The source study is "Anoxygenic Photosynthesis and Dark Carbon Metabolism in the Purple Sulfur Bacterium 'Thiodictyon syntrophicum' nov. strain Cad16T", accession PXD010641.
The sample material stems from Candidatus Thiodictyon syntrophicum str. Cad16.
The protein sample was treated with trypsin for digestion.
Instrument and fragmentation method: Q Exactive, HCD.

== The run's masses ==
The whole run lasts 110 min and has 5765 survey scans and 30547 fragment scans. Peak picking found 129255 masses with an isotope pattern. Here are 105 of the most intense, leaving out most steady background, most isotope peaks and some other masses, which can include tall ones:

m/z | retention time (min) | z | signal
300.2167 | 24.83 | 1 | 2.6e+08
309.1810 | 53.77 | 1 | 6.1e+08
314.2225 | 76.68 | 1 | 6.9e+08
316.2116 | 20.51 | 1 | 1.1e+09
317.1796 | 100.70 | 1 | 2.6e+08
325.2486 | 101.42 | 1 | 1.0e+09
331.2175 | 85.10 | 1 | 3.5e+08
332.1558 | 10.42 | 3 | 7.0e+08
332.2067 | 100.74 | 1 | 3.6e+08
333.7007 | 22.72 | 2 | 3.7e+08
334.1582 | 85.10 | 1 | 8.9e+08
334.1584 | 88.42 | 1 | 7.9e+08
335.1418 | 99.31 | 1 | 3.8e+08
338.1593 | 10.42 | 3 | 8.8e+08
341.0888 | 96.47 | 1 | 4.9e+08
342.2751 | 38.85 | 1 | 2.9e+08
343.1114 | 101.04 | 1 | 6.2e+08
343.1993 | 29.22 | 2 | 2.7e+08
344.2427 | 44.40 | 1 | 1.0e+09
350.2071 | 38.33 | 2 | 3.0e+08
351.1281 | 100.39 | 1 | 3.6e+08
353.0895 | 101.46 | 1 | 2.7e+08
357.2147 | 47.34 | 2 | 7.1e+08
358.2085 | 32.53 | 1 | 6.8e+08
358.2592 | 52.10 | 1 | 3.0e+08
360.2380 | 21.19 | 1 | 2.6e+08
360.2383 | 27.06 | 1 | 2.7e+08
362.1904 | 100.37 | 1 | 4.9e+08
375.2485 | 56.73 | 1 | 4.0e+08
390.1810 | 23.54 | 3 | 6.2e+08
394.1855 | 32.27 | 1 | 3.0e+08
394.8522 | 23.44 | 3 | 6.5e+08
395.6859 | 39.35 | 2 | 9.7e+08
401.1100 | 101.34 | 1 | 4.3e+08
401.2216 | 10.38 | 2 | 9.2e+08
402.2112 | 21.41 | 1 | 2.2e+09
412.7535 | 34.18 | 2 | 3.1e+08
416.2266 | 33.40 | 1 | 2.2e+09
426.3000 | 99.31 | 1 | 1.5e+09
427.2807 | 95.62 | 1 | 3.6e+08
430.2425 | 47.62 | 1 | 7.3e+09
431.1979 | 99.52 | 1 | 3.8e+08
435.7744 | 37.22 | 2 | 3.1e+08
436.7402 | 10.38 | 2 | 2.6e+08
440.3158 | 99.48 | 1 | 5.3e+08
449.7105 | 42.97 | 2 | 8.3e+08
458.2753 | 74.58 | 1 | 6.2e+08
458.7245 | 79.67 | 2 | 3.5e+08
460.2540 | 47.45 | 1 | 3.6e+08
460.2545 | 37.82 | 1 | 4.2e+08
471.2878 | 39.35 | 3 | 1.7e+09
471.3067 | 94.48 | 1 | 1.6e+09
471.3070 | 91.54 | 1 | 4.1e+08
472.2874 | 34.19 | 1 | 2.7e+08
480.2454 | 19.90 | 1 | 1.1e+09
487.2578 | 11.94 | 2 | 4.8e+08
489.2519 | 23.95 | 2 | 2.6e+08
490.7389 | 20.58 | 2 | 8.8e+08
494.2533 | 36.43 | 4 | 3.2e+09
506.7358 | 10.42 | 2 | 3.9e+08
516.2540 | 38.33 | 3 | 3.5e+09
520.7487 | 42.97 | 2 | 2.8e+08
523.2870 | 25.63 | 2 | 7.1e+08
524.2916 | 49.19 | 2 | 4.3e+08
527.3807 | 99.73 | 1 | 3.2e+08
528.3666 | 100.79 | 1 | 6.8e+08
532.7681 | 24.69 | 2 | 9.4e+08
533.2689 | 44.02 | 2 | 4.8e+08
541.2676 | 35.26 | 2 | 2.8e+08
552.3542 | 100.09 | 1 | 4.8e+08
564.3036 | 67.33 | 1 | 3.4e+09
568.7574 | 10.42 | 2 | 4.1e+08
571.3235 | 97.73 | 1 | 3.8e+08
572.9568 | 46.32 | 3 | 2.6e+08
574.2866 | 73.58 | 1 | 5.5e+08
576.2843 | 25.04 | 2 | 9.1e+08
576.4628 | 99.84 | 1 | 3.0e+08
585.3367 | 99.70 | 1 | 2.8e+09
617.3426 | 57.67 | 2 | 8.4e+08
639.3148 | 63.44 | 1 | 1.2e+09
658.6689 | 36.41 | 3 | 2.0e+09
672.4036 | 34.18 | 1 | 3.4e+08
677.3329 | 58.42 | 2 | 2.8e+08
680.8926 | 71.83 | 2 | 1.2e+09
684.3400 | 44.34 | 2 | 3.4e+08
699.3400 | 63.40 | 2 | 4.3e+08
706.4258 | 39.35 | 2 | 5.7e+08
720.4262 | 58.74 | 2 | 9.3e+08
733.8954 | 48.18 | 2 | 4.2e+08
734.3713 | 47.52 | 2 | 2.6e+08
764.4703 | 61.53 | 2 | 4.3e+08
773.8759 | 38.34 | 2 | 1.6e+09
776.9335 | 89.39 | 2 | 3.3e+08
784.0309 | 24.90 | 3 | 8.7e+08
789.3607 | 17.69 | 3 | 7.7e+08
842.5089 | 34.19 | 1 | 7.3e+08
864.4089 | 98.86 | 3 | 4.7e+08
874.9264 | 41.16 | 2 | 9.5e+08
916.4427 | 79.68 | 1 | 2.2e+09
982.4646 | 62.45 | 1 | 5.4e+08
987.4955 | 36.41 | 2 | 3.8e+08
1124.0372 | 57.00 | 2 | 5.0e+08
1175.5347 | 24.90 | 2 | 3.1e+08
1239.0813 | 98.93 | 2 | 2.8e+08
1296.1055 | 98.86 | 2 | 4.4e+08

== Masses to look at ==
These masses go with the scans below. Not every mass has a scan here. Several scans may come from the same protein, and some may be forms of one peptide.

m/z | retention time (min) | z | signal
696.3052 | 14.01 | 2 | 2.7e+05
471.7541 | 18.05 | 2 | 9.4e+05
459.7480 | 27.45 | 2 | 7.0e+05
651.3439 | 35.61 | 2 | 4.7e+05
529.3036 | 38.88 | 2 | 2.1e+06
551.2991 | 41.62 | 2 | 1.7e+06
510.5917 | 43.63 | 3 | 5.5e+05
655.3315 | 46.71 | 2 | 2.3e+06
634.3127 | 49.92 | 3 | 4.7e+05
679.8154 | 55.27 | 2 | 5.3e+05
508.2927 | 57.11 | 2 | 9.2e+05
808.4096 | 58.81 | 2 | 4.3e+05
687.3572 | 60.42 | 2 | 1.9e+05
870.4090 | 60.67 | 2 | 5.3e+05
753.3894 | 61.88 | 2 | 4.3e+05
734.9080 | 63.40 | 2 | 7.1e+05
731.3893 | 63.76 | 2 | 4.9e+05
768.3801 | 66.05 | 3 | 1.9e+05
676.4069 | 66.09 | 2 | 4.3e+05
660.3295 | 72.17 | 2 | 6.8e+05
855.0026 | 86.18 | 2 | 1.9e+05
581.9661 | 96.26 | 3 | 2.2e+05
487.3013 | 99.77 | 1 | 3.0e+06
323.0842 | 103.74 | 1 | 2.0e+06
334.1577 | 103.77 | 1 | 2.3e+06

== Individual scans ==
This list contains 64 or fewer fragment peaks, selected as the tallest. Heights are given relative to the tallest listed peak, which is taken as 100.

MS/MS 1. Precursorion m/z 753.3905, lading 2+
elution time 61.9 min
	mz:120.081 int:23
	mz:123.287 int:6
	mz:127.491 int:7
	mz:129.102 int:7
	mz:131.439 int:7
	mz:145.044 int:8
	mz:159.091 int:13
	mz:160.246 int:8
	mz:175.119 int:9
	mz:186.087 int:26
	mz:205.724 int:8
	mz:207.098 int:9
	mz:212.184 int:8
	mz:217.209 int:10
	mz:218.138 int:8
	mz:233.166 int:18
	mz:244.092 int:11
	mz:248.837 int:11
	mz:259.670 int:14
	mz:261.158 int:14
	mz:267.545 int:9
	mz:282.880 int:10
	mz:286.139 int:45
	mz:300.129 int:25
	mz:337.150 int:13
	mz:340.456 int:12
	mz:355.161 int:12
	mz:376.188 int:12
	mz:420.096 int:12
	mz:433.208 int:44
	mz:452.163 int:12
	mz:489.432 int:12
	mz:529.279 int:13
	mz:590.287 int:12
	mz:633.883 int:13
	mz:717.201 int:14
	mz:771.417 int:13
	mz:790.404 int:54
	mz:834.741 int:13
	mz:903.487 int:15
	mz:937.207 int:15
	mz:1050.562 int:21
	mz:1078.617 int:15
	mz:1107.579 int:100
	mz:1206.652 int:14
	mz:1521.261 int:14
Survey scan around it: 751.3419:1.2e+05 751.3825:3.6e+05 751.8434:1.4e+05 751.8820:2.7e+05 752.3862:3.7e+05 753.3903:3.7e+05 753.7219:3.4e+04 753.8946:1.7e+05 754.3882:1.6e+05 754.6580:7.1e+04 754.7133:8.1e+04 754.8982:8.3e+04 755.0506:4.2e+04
Explained peaks: y1 +R at 175.119; y5 at 590.287; y7 +SI at 790.404; y8 +L at 903.487; y9 +F at 1050.562; y10 +G at 1107.579; y11 +V at 1206.652; b2 +AN at 186.087; b3 +N at 300.129; immonium F at 120.081
Top candidate: ANNVGFLSITNAER, confident

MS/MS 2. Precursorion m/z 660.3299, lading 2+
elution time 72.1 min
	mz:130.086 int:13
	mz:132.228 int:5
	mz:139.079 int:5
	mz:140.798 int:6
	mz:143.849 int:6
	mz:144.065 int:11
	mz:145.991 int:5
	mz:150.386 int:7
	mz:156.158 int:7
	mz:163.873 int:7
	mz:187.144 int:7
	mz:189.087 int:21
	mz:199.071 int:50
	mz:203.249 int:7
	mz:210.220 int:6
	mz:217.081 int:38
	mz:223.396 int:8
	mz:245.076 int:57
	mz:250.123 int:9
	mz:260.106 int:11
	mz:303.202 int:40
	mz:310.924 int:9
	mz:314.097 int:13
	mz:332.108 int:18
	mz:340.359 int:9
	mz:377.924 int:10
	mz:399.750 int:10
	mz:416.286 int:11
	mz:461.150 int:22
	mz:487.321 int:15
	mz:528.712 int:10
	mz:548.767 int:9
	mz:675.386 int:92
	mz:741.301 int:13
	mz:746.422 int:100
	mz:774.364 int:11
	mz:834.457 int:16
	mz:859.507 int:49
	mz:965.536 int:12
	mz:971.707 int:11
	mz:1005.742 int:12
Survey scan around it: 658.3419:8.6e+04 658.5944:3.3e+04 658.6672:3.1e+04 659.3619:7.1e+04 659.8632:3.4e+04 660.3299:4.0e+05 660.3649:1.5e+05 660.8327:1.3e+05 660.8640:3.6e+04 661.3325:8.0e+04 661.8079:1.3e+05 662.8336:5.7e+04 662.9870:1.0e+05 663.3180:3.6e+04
Explained peaks: y3 +GVK at 303.202; y4 +L at 416.286; y5 +A at 487.321; y7 +GM at 675.386; y8 +A at 746.422; y9 +L at 859.507; b2 +DT at 217.081; b3 +D at 332.108; b4 +E at 461.150; y1-NH3 at 130.086; b2-H2O at 199.071; b3-H2O at 314.097; a2 at 189.087; int. DE at 245.076; int. AGM at 260.106
Top candidate: DTDELAGMALGVK, confident

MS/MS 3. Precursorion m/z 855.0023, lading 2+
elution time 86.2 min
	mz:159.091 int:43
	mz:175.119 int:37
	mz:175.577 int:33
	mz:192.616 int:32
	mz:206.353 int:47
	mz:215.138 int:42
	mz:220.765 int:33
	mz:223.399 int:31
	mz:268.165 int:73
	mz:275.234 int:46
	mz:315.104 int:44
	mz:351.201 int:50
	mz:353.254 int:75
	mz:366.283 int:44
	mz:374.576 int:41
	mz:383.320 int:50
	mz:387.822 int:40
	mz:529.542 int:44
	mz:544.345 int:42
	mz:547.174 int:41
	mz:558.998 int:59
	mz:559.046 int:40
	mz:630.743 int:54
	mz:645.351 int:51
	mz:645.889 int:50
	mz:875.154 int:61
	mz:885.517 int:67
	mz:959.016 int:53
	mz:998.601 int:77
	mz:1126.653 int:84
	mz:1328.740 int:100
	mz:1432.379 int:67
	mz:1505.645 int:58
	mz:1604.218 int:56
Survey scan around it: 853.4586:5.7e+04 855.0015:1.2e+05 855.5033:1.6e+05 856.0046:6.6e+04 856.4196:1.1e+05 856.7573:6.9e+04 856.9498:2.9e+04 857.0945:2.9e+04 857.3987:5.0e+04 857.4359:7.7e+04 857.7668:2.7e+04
Explained peaks: y1 +R at 175.119; y8 at 885.517; y9 +I at 998.601; y11 +GA at 1126.653; y13 +TT at 1328.740; b3 +LPG at 268.165
Top candidate: LPGLTTGAIVLNAELAR, fairly confident

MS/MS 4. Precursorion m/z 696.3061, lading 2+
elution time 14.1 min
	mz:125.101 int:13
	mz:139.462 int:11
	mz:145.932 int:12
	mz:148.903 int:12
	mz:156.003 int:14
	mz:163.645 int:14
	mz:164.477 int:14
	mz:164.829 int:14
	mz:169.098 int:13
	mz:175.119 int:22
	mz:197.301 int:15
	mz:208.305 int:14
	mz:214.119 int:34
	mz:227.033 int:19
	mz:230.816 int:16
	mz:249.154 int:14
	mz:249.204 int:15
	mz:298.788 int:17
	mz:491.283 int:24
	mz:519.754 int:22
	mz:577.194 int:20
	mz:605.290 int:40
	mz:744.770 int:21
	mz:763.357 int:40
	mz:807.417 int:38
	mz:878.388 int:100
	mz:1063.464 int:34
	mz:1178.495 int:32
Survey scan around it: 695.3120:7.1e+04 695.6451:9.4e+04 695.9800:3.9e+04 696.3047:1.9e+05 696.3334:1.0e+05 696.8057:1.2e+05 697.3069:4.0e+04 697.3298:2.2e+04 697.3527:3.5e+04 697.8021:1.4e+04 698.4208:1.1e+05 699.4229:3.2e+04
Explained peaks: y1 +R at 175.119; y5 at 605.290; y7 +SA at 763.357; y8 +D at 878.388; y10 +GQ at 1063.464; y11 +D at 1178.495; b2 +VN at 214.119
Top candidate: VNDGQDSASDEVR, confident

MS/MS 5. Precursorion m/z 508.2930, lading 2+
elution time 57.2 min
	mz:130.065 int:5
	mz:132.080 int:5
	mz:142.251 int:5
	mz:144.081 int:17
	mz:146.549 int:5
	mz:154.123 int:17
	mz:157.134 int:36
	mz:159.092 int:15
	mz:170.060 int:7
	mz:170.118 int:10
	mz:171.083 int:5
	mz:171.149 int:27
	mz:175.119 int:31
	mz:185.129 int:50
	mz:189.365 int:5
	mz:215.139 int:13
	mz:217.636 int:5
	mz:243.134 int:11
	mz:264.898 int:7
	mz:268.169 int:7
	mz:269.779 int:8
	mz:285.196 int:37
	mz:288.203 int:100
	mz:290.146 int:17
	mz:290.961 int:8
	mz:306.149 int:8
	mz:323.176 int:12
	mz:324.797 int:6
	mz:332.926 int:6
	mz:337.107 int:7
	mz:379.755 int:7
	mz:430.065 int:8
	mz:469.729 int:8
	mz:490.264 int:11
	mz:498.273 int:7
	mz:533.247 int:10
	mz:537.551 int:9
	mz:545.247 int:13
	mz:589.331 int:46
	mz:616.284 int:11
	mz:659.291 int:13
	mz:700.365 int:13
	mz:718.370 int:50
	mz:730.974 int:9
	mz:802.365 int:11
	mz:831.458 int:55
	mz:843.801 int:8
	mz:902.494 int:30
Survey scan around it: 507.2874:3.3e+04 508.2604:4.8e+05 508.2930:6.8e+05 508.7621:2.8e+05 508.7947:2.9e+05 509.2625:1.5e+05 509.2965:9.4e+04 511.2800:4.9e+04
Explained peaks: y1 +R at 175.119; y2 +L at 288.203; y4 +SD at 490.264; y5 +V at 589.331; y6 +E at 718.370; y7 +L at 831.458; y8 +A at 902.494; b2 +LA at 185.129; y6-H2O at 700.365; a2 at 157.134; int. LE-CO at 215.139; int. LE at 243.134
Top candidate: LALEVSDLR, confident

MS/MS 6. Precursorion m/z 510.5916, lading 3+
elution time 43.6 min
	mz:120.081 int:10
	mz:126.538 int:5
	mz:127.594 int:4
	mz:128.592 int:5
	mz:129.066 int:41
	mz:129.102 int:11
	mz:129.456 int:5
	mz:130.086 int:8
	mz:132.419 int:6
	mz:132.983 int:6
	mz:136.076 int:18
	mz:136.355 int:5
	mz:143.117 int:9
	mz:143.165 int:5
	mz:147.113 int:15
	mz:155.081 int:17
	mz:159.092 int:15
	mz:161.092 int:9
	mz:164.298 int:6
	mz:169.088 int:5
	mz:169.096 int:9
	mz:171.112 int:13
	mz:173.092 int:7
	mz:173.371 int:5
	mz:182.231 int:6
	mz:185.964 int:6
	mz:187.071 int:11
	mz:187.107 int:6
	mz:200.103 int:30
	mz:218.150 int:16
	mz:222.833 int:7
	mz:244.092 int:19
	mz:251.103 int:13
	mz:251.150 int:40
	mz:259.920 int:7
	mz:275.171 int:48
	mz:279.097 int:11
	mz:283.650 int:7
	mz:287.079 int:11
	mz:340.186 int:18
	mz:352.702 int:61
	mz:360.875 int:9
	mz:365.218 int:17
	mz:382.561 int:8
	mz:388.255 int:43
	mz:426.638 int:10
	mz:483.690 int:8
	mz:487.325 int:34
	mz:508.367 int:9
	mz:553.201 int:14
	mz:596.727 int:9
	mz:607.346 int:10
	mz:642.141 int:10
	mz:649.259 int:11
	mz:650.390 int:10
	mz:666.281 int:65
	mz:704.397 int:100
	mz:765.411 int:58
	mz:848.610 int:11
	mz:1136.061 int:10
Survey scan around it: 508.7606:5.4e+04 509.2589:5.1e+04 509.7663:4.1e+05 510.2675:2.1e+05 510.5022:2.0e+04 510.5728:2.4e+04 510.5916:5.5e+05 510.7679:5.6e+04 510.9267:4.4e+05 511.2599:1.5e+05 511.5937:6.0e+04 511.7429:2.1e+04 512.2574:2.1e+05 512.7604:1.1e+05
Explained peaks: y1 +K at 147.113; y2 +A at 218.150; y3 +G at 275.171; y4 +L at 388.255; y5 +V at 487.325; y6 +Y at 650.390; y7 +D at 765.411; b2 +LH at 251.150; b6 at 666.281; y1-H2O at 129.102; y1-NH3 at 130.086; b6-NH3 at 649.259; immonium Y at 136.076
Top candidate: LHGDQDVDYVLGAK, confident
Another precursor seems to contribute: AGADPIEFAK [z=2] - b2 at 129.066; b3 at 200.103; y3 at 365.218; y5 at 607.346; y6 at 704.397

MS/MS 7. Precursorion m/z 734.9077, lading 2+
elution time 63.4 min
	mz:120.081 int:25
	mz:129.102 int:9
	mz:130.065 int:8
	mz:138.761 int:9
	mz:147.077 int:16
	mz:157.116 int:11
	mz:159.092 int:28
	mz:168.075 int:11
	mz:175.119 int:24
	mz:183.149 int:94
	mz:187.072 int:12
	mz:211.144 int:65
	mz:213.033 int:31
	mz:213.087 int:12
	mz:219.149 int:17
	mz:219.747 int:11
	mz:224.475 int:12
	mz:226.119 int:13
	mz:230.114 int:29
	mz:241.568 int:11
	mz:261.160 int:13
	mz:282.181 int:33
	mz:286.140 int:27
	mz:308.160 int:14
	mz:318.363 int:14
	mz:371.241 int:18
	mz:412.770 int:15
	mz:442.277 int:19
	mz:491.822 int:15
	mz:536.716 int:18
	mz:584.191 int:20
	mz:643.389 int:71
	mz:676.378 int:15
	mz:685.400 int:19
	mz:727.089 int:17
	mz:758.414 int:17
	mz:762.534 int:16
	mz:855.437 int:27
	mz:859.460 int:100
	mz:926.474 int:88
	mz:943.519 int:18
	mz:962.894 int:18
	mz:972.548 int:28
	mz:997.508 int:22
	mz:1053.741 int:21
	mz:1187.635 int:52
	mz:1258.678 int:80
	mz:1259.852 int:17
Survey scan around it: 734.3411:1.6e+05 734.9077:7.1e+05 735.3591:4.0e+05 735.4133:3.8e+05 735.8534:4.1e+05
Explained peaks: y1 +R at 175.119; y6 at 643.389; y7 +D at 758.414; y8 +T at 859.460; y9 +L at 972.548; y11 +SQ at 1187.635; y12 +A at 1258.678; b2 +PL at 211.144; b3 +A at 282.181; a2 at 183.149; int. DA at 187.072
Top candidate: PLASQLTDAGILNR, confident

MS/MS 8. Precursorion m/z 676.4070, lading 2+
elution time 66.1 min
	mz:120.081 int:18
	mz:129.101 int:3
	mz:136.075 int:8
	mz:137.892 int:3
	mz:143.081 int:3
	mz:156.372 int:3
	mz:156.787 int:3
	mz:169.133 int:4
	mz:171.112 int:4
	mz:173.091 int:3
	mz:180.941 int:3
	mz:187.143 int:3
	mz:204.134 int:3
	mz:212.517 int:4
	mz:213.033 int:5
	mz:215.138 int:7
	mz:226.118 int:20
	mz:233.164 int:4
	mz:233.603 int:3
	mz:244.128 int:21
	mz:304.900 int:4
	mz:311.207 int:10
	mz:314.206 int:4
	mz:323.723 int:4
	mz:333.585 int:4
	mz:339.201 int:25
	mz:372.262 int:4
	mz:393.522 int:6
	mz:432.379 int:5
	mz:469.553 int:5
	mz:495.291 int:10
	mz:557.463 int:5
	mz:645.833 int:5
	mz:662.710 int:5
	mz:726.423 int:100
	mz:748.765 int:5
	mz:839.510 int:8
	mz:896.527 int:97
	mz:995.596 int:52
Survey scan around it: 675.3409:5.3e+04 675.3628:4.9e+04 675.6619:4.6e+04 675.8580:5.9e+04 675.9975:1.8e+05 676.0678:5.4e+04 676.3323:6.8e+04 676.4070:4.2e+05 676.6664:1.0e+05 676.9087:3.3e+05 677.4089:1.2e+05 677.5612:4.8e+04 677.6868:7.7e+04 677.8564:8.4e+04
Explained peaks: y7 at 726.423; y8 +L at 839.510; y9 +G at 896.527; y10 +V at 995.596; b2 +AA at 143.081; b3 +T at 244.128; b3-H2O at 226.118; b4-H2O at 339.201; b6-H2O at 495.291; int. GL at 171.112; int. AT at 173.091; int. TI-CO at 187.143; int. TI at 215.138; int. TIV at 314.206
Top candidate: AATIVGLPNGAVLR, fairly confident

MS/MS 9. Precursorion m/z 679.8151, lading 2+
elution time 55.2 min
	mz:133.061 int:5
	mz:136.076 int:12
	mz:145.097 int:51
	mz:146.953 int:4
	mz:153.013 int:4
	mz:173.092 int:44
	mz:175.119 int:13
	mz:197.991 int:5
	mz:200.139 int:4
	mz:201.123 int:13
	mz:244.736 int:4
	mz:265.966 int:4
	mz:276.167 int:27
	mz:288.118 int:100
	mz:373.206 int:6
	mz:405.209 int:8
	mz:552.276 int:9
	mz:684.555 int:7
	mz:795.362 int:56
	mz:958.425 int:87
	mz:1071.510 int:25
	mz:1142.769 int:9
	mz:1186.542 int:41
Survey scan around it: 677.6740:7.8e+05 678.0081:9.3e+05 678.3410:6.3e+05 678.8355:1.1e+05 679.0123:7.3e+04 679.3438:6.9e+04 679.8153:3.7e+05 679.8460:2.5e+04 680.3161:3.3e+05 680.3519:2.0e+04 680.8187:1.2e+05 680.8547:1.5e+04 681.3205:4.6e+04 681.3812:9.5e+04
Explained peaks: y1 +R at 175.119; y2 +T at 276.167; y3 +E at 405.209; y4 +F at 552.276; y6 +DQ at 795.362; y7 +Y at 958.425; y8 +L at 1071.510; y9 +D at 1186.542; b2 +TA at 173.092; b3 +D at 288.118; a2 at 145.097; immonium Y at 136.076
Top candidate: TADLYDQFETR, confident

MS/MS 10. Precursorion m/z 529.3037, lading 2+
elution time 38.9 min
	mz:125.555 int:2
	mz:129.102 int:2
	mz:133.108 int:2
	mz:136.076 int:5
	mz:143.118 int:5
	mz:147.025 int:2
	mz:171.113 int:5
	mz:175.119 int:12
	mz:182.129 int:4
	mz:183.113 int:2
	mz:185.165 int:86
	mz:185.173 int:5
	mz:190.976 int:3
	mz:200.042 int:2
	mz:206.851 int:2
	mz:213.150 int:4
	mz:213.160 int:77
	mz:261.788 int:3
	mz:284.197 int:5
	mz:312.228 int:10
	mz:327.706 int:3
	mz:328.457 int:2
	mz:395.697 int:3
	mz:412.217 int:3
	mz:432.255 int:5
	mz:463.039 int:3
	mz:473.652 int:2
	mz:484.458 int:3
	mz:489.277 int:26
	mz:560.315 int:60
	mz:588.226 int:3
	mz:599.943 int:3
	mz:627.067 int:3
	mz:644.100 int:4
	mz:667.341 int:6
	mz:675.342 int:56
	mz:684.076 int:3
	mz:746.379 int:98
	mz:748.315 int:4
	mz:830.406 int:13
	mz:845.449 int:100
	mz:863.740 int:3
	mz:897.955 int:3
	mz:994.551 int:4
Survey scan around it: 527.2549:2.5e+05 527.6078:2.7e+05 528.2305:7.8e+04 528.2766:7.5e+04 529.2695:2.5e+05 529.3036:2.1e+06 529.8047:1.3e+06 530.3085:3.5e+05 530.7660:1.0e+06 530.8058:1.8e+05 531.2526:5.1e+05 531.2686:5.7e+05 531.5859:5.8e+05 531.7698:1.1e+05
Explained peaks: y1 +R at 175.119; y4 +GSL at 432.255; y5 +G at 489.277; y6 +A at 560.315; y7 +D at 675.342; y8 +A at 746.379; y9 +V at 845.449; b2 +VL at 213.160; b3 +V at 312.228; a2 at 185.165; int. VA-CO at 143.118; int. VA at 171.113; int. LVA at 284.197
Top candidate: VLVADAGGSLR, confident

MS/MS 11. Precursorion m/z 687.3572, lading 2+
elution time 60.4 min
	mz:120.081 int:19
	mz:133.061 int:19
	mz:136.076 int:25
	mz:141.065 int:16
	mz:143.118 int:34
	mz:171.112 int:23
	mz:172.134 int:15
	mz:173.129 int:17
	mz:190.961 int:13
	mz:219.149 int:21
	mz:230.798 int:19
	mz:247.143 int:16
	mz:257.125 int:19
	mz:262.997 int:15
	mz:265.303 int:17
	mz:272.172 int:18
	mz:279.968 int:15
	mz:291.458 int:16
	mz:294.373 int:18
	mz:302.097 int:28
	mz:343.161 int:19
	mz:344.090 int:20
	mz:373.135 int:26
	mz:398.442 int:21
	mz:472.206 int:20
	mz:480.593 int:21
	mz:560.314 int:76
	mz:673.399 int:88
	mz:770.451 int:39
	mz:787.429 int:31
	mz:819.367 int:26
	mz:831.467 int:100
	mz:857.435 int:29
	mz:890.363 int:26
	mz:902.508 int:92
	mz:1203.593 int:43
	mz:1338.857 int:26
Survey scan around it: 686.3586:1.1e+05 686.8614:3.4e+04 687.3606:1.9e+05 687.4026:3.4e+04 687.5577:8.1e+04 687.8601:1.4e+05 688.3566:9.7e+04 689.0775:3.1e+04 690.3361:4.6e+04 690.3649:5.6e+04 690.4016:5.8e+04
Explained peaks: y6 at 560.314; y7 +I at 673.399; y9 +SA at 831.467; y10 +A at 902.508; y13 +DDA at 1203.593; b2 +AV at 171.112; b5 +DDA at 472.206; a2 at 143.118; int. DDA at 302.097; int. DDAA at 373.135
Top candidate: AVDDAASAISGLAGR, fairly confident

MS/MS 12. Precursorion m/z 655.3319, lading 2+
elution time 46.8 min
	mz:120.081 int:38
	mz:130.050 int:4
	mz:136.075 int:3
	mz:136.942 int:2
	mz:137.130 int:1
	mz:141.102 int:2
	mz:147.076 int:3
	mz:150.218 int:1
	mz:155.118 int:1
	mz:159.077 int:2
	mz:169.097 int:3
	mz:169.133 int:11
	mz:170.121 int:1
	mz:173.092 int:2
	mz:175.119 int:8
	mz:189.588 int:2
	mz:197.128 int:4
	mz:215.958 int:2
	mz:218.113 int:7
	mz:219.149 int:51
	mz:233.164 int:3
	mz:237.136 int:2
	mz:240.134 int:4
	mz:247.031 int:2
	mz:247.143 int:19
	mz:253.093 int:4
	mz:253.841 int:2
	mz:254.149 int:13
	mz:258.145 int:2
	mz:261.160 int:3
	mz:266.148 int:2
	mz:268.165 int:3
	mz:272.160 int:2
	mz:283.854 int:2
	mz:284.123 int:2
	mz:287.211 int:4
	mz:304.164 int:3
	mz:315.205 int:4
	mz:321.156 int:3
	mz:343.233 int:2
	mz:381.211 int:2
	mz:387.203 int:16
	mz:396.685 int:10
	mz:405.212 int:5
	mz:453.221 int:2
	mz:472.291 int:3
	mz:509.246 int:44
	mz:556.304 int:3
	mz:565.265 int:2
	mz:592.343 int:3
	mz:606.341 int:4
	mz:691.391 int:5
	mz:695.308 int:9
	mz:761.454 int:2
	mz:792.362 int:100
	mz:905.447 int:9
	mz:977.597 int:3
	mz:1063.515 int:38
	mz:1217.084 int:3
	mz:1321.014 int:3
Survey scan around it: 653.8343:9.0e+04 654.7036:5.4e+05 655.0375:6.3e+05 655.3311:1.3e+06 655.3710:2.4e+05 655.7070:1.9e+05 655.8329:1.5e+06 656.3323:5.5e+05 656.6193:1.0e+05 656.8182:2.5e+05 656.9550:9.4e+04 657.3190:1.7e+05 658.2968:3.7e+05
Explained peaks: y1 +R at 175.119; y4 +GNY at 509.246; y6 +AD at 695.308; y7 +P at 792.362; y7++ at 396.685; y8 +L at 905.447; y10 +GT at 1063.515; b2 +FV at 247.143; b3 +G at 304.164; b4 +T at 405.212; y2-NH3 at 321.156; b4-H2O at 387.203; a2 at 219.149; int. PA-CO at 141.102; int. GT at 159.077; int. PA at 169.097; int. VGT-H2O at 240.134; int. GTL-H2O at 254.149; int. VGT at 258.145; int. GTL at 272.160; int. PAD at 284.123; immonium F at 120.081; immonium Y at 136.075
Top candidate: FVGTLPADGNYR, confident

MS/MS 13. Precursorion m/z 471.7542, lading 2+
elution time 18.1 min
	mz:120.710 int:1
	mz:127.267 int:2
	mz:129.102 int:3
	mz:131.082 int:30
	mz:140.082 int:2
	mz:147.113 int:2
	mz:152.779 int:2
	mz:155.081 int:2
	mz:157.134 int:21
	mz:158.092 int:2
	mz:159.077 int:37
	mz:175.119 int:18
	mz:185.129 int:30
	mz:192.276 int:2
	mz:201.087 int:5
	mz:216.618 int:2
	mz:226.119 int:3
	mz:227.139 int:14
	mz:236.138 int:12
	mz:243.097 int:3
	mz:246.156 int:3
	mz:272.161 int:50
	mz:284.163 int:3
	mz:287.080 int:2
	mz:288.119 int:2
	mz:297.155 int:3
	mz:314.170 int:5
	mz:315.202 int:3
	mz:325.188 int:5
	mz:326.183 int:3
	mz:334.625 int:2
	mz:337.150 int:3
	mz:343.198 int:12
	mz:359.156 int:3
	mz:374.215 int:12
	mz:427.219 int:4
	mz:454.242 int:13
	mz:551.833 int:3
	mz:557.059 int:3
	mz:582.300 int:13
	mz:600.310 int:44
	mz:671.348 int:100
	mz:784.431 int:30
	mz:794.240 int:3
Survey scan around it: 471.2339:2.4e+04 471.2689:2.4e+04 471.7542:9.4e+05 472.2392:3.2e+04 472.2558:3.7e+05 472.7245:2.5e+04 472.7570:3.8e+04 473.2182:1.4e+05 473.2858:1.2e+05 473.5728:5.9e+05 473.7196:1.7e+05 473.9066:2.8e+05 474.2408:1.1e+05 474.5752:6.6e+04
Explained peaks: y1 +R at 175.119; y2 +A at 246.156; y4 +GA at 374.215; y5++ +P at 236.138; y6 +E at 600.310; y7 +A at 671.348; y8 +L at 784.431; b2 +SA at 159.077; b3 +L at 272.161; b4 +A at 343.198; y1-NH3 at 158.092; y5-NH3 at 454.242; y6-H2O at 582.300; b4-H2O at 325.188; a2 at 131.082; a4 at 315.202; int. PG at 155.081; int. AL-CO at 157.134; int. AL at 185.129; int. AE at 201.087; int. PGA at 226.119; int. PGAA at 297.155; int. LAE at 314.170
Top candidate: SALAEPGAAR, confident

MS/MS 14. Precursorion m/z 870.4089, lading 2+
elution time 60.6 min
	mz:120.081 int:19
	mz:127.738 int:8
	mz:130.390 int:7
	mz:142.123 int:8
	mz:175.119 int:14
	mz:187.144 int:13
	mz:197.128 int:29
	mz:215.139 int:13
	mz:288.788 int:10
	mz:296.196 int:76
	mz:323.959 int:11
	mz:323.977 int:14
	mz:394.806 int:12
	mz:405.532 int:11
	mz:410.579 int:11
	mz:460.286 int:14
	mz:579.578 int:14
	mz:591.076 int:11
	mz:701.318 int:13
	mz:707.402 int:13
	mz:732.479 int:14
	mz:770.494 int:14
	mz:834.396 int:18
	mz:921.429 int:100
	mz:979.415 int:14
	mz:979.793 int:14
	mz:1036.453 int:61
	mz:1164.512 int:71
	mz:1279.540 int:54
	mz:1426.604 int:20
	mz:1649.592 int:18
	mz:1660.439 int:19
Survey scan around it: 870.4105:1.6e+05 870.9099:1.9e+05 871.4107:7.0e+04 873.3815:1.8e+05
Explained peaks: y1 +R at 175.119; y4 +TAI at 460.286; y8 at 834.396; y9 +S at 921.429; y10 +D at 1036.453; y12 +GA at 1164.512; y13 +D at 1279.540; y14 +F at 1426.604; b2 +LT at 215.139; b2-H2O at 197.128; b3-H2O at 296.196; a2 at 187.144; immonium F at 120.081
Top candidate: LTVFDGADSGSDDTAIR, confident

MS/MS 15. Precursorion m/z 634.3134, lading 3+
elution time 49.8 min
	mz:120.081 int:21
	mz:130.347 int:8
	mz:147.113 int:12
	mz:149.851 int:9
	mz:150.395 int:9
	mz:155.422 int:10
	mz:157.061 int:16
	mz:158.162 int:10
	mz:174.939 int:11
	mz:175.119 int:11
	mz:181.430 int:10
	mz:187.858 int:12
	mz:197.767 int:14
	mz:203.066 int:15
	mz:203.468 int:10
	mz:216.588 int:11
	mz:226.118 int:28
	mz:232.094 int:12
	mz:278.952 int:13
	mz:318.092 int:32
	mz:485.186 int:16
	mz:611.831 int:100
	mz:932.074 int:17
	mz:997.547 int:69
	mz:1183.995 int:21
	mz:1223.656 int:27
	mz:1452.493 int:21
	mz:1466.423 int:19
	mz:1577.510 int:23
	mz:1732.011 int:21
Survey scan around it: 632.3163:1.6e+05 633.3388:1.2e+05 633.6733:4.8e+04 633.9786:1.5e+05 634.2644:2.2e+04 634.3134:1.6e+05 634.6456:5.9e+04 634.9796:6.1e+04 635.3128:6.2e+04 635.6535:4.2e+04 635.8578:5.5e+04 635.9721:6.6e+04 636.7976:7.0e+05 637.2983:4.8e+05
Explained peaks: y1 +R at 175.119; y9 at 997.547; y11++ +PQ at 611.831; b2 +SD at 203.066; b3 +D at 318.092; int. PQ at 226.118; immonium F at 120.081
Top candidate: SDDAAAFPQTDTVHVAVR isolated at M+1, fairly confident

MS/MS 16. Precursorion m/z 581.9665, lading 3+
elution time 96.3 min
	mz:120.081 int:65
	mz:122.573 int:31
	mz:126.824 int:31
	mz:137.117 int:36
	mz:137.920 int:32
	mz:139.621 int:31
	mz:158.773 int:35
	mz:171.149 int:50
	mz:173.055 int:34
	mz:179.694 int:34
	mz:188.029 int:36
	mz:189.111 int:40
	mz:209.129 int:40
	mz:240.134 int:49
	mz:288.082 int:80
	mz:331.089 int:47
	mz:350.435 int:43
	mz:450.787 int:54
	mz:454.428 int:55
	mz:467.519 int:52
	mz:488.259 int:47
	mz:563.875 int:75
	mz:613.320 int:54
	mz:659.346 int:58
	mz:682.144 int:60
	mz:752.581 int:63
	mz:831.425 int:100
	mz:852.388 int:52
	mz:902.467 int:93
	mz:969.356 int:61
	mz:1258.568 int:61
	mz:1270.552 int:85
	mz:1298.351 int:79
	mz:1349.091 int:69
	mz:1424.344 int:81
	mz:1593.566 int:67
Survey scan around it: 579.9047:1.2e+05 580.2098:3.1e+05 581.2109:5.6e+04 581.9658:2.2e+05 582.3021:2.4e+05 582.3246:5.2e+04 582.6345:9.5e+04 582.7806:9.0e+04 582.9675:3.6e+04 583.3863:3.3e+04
Explained peaks: y5 at 613.320; y7 +AF at 831.425; y8 +A at 902.467; b2 +DG at 173.055; b3 +D at 288.082; immonium F at 120.081
Top candidate: DGDALLGSIAAFMGHLR, fairly confident

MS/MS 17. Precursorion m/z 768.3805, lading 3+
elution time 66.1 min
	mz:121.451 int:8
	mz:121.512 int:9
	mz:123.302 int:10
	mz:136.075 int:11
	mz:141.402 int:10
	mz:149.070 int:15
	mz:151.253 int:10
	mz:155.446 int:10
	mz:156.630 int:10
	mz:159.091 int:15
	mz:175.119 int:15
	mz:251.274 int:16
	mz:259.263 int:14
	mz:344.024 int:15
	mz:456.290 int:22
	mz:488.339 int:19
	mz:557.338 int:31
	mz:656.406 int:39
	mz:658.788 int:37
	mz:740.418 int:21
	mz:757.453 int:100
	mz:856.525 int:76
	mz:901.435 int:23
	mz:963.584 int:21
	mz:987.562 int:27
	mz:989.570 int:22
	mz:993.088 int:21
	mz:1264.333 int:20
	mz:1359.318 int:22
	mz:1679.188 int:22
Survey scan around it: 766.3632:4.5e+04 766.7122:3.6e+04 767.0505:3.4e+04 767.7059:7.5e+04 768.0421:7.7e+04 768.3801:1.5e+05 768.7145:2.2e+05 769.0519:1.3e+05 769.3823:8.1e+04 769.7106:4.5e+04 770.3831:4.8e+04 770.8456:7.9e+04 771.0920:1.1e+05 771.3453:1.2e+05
Explained peaks: y1 +R at 175.119; y4 +PAL at 456.290; y5 +T at 557.338; y6 +V at 656.406; y7 +T at 757.453; y8 +V at 856.525; y9 +M at 987.562; b12++ at 658.788
Top candidate: VDDGRDQTSDNLMVTVTPALR, fairly confident

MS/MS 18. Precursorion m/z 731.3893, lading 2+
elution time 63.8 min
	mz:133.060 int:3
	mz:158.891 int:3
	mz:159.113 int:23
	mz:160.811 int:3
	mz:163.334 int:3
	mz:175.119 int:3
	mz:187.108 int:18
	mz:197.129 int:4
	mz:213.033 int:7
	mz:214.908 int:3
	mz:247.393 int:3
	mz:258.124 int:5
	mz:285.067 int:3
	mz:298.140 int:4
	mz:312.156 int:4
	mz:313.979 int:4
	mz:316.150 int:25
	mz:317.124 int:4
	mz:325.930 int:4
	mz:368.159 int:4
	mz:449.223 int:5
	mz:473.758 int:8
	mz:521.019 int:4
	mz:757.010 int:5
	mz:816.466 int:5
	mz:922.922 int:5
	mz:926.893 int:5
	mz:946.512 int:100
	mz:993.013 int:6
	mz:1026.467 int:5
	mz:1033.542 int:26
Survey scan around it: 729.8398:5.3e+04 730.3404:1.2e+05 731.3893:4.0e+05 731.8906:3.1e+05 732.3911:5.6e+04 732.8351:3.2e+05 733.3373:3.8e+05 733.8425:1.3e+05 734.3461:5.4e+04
Explained peaks: y1 +R at 175.119; y10 at 946.512; y10++ at 473.758; y11 +S at 1033.542; b2 +SV at 187.108; b3 +E at 316.150; b3-H2O at 298.140; a2 at 159.113
Top candidate: SVELSPGGTGAFALR, fairly confident

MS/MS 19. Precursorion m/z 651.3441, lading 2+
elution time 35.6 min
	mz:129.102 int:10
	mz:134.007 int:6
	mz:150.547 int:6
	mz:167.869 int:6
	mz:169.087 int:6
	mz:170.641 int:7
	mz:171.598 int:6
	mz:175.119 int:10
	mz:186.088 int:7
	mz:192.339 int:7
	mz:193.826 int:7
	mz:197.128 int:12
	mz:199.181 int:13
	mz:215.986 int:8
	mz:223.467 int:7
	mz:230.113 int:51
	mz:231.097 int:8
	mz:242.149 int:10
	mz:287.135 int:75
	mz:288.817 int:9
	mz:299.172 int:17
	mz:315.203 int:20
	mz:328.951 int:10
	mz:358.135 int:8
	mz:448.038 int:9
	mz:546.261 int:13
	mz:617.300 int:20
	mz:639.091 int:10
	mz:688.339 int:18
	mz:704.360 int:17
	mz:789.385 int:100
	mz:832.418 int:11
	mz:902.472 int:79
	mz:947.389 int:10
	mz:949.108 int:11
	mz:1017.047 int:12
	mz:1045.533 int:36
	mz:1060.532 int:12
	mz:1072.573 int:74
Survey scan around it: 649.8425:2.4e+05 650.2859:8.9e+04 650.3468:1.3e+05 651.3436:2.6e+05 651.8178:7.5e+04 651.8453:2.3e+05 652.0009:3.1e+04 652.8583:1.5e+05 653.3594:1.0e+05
Explained peaks: y1 +R at 175.119; y5 at 546.261; y6 +A at 617.300; y7 +A at 688.339; y8 +T at 789.385; y9 +L at 902.472; y11 +GL at 1072.573; b2 +TQ at 230.113; b3 +G at 287.135; int. QG at 186.088; int. QGL at 299.172
Top candidate: TQGLLTAAAGNER, confident

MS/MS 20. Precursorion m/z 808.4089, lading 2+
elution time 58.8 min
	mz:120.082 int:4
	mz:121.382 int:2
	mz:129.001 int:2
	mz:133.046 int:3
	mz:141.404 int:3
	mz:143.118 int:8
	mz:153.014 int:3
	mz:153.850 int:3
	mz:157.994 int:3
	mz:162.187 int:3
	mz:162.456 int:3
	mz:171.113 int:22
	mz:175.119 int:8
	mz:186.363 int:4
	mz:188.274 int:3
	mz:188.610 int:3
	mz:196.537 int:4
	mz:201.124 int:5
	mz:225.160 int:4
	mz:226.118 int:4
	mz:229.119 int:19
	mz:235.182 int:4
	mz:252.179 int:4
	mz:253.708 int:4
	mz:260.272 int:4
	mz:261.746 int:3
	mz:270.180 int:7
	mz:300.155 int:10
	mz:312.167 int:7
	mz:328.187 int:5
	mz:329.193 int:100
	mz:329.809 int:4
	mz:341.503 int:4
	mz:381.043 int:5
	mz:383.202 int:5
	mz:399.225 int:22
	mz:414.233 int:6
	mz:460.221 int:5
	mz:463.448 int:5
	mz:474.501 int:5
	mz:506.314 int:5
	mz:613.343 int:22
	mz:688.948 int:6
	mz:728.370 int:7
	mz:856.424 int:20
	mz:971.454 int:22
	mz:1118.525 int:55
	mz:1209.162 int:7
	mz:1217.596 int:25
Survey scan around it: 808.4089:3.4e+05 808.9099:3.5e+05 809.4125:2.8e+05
Explained peaks: y1 +R at 175.119; y3 +PG at 329.193; y7 at 613.343; y8 +D at 728.370; y9 +Q at 856.424; y10 +D at 971.454; y11 +F at 1118.525; y12 +V at 1217.596; b2 +VA at 171.113; b3 +V at 270.180; b4 +E at 399.225; y3-NH3 at 312.167; a2 at 143.118; int. VE-CO at 201.124; int. VE at 229.119; int. AVE at 300.155; int. VEV at 328.187; immonium F at 120.082
Top candidate: VAVEVFDQDGGAVPGR, confident

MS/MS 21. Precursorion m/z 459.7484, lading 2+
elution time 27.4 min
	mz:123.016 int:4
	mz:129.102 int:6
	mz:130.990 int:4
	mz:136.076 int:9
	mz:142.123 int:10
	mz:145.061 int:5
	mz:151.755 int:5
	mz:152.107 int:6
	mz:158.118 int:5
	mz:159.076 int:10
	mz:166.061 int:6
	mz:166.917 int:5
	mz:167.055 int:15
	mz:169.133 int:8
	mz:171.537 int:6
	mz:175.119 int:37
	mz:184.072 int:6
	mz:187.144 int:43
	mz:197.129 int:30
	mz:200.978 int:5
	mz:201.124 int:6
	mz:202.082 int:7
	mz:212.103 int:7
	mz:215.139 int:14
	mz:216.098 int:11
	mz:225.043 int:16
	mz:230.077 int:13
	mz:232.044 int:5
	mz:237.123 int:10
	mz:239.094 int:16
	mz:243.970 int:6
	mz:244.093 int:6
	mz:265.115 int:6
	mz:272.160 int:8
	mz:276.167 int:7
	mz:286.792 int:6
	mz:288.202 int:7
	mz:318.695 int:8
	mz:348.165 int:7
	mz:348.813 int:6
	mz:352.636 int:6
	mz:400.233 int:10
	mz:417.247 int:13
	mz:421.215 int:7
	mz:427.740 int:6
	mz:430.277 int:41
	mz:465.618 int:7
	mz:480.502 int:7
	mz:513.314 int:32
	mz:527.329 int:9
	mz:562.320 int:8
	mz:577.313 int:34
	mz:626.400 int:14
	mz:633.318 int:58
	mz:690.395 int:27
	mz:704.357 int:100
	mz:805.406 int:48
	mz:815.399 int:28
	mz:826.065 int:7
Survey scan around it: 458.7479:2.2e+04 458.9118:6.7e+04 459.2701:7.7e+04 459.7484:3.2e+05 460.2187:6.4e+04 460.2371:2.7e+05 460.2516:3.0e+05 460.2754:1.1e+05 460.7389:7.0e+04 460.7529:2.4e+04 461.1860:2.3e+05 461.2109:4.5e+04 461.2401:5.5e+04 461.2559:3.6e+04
Explained peaks: y1 +R at 175.119; y3 +LE at 417.247; y5 +SE at 633.318; y6 +A at 704.357; y7 +T at 805.406; b2 +LT at 215.139; b2-H2O at 197.129; a2 at 187.144
Top candidate: LTASELER, fairly confident

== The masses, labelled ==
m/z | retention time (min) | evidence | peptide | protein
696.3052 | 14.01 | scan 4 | VNDGQDSASDEVR | Peptide-N(4)-(N-acetyl-beta-glucosaminyl)asparagine amidase (A0A2K8U758)
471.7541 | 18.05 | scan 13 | SALAEPGAAR | 4-hydroxy-4-methyl-2-oxoglutarate aldolase (A0A2K8U2P8)
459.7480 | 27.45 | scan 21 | LTASELER | Peptide-N(4)-(N-acetyl-beta-glucosaminyl)asparagine amidase (A0A2K8U758)
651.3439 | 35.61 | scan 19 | TQGLLTAAAGNER | Peptide-N(4)-(N-acetyl-beta-glucosaminyl)asparagine amidase (A0A2K8U758)
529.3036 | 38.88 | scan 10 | VLVADAGGSLR | 4-hydroxy-4-methyl-2-oxoglutarate aldolase (A0A2K8U2P8)
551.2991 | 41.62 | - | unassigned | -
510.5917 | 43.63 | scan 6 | LHGDQDVDYVLGAK | SH3b domain-containing protein (A0A2K8UAP3)
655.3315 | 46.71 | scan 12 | FVGTLPADGNYR | SH3b domain-containing protein (A0A2K8UAP3)
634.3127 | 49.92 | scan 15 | SDDAAAFPQTDTVHVAVR isolated at M+1 | Peptide-N(4)-(N-acetyl-beta-glucosaminyl)asparagine amidase (A0A2K8U758)
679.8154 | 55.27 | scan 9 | TADLYDQFETR | 4-hydroxy-4-methyl-2-oxoglutarate aldolase (A0A2K8U2P8)
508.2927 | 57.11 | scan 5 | LALEVSDLR | Peptide-N(4)-(N-acetyl-beta-glucosaminyl)asparagine amidase (A0A2K8U758)
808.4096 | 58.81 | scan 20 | VAVEVFDQDGGAVPGR | Peptide-N(4)-(N-acetyl-beta-glucosaminyl)asparagine amidase (A0A2K8U758)
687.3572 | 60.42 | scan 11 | AVDDAASAISGLAGR | Peptide-N(4)-(N-acetyl-beta-glucosaminyl)asparagine amidase (A0A2K8U758)
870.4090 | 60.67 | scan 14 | LTVFDGADSGSDDTAIR | Peptide-N(4)-(N-acetyl-beta-glucosaminyl)asparagine amidase (A0A2K8U758)
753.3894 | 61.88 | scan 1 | ANNVGFLSITNAER | Peptide-N(4)-(N-acetyl-beta-glucosaminyl)asparagine amidase (A0A2K8U758)
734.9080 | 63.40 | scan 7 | PLASQLTDAGILNR | Peptide-N(4)-(N-acetyl-beta-glucosaminyl)asparagine amidase (A0A2K8U758)
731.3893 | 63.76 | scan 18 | SVELSPGGTGAFALR | Peptide-N(4)-(N-acetyl-beta-glucosaminyl)asparagine amidase (A0A2K8U758)
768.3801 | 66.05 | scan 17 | VDDGRDQTSDNLMVTVTPALR | Peptide-N(4)-(N-acetyl-beta-glucosaminyl)asparagine amidase (A0A2K8U758)
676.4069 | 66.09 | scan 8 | AATIVGLPNGAVLR | SH3b domain-containing protein (A0A2K8UAP3)
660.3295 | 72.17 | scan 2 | DTDELAGMALGVK | 4-hydroxy-4-methyl-2-oxoglutarate aldolase (A0A2K8U2P8)
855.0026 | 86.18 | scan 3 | LPGLTTGAIVLNAELAR | Peptide-N(4)-(N-acetyl-beta-glucosaminyl)asparagine amidase (A0A2K8U758)
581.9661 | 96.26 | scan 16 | DGDALLGSIAAFMGHLR | Peptide-N(4)-(N-acetyl-beta-glucosaminyl)asparagine amidase (A0A2K8U758)
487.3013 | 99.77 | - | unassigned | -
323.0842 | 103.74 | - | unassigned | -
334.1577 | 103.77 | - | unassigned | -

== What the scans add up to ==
- Scans 1, 3, 4, 5, 7, 11, 14, 15, 16, 17, 18, 19, 20 and 21: 14 peptides of Peptide-N(4)-(N-acetyl-beta-glucosaminyl)asparagine amidase (THSYN_10860, A0A2K8U758, Candidatus Thiodictyon). These scans cover residues 299-311, 483-490, 503-511, 610-623, 1047-1061, 1130-1146, 1165-1179, 1250-1267, 1506-1521, 2232-2248, 2358-2370, 2423-2436, 2555-2571 and 2656-2676 of its 2791 residues.
- Scans 2, 9, 10 and 13: 4 peptides of 4-hydroxy-4-methyl-2-oxoglutarate aldolase (THSYN_01095, A0A2K8U2P8, Candidatus Thiodictyon). These scans cover residues 5-15, 50-70 and 98-110 of its 162 residues.
- Scans 6, 8 and 12: 3 peptides of SH3b domain-containing protein (THSYN_17865, A0A2K8UAP3, Candidatus Thiodictyon). These scans cover residues 93-106, 145-156 and 227-240 of its 277 residues.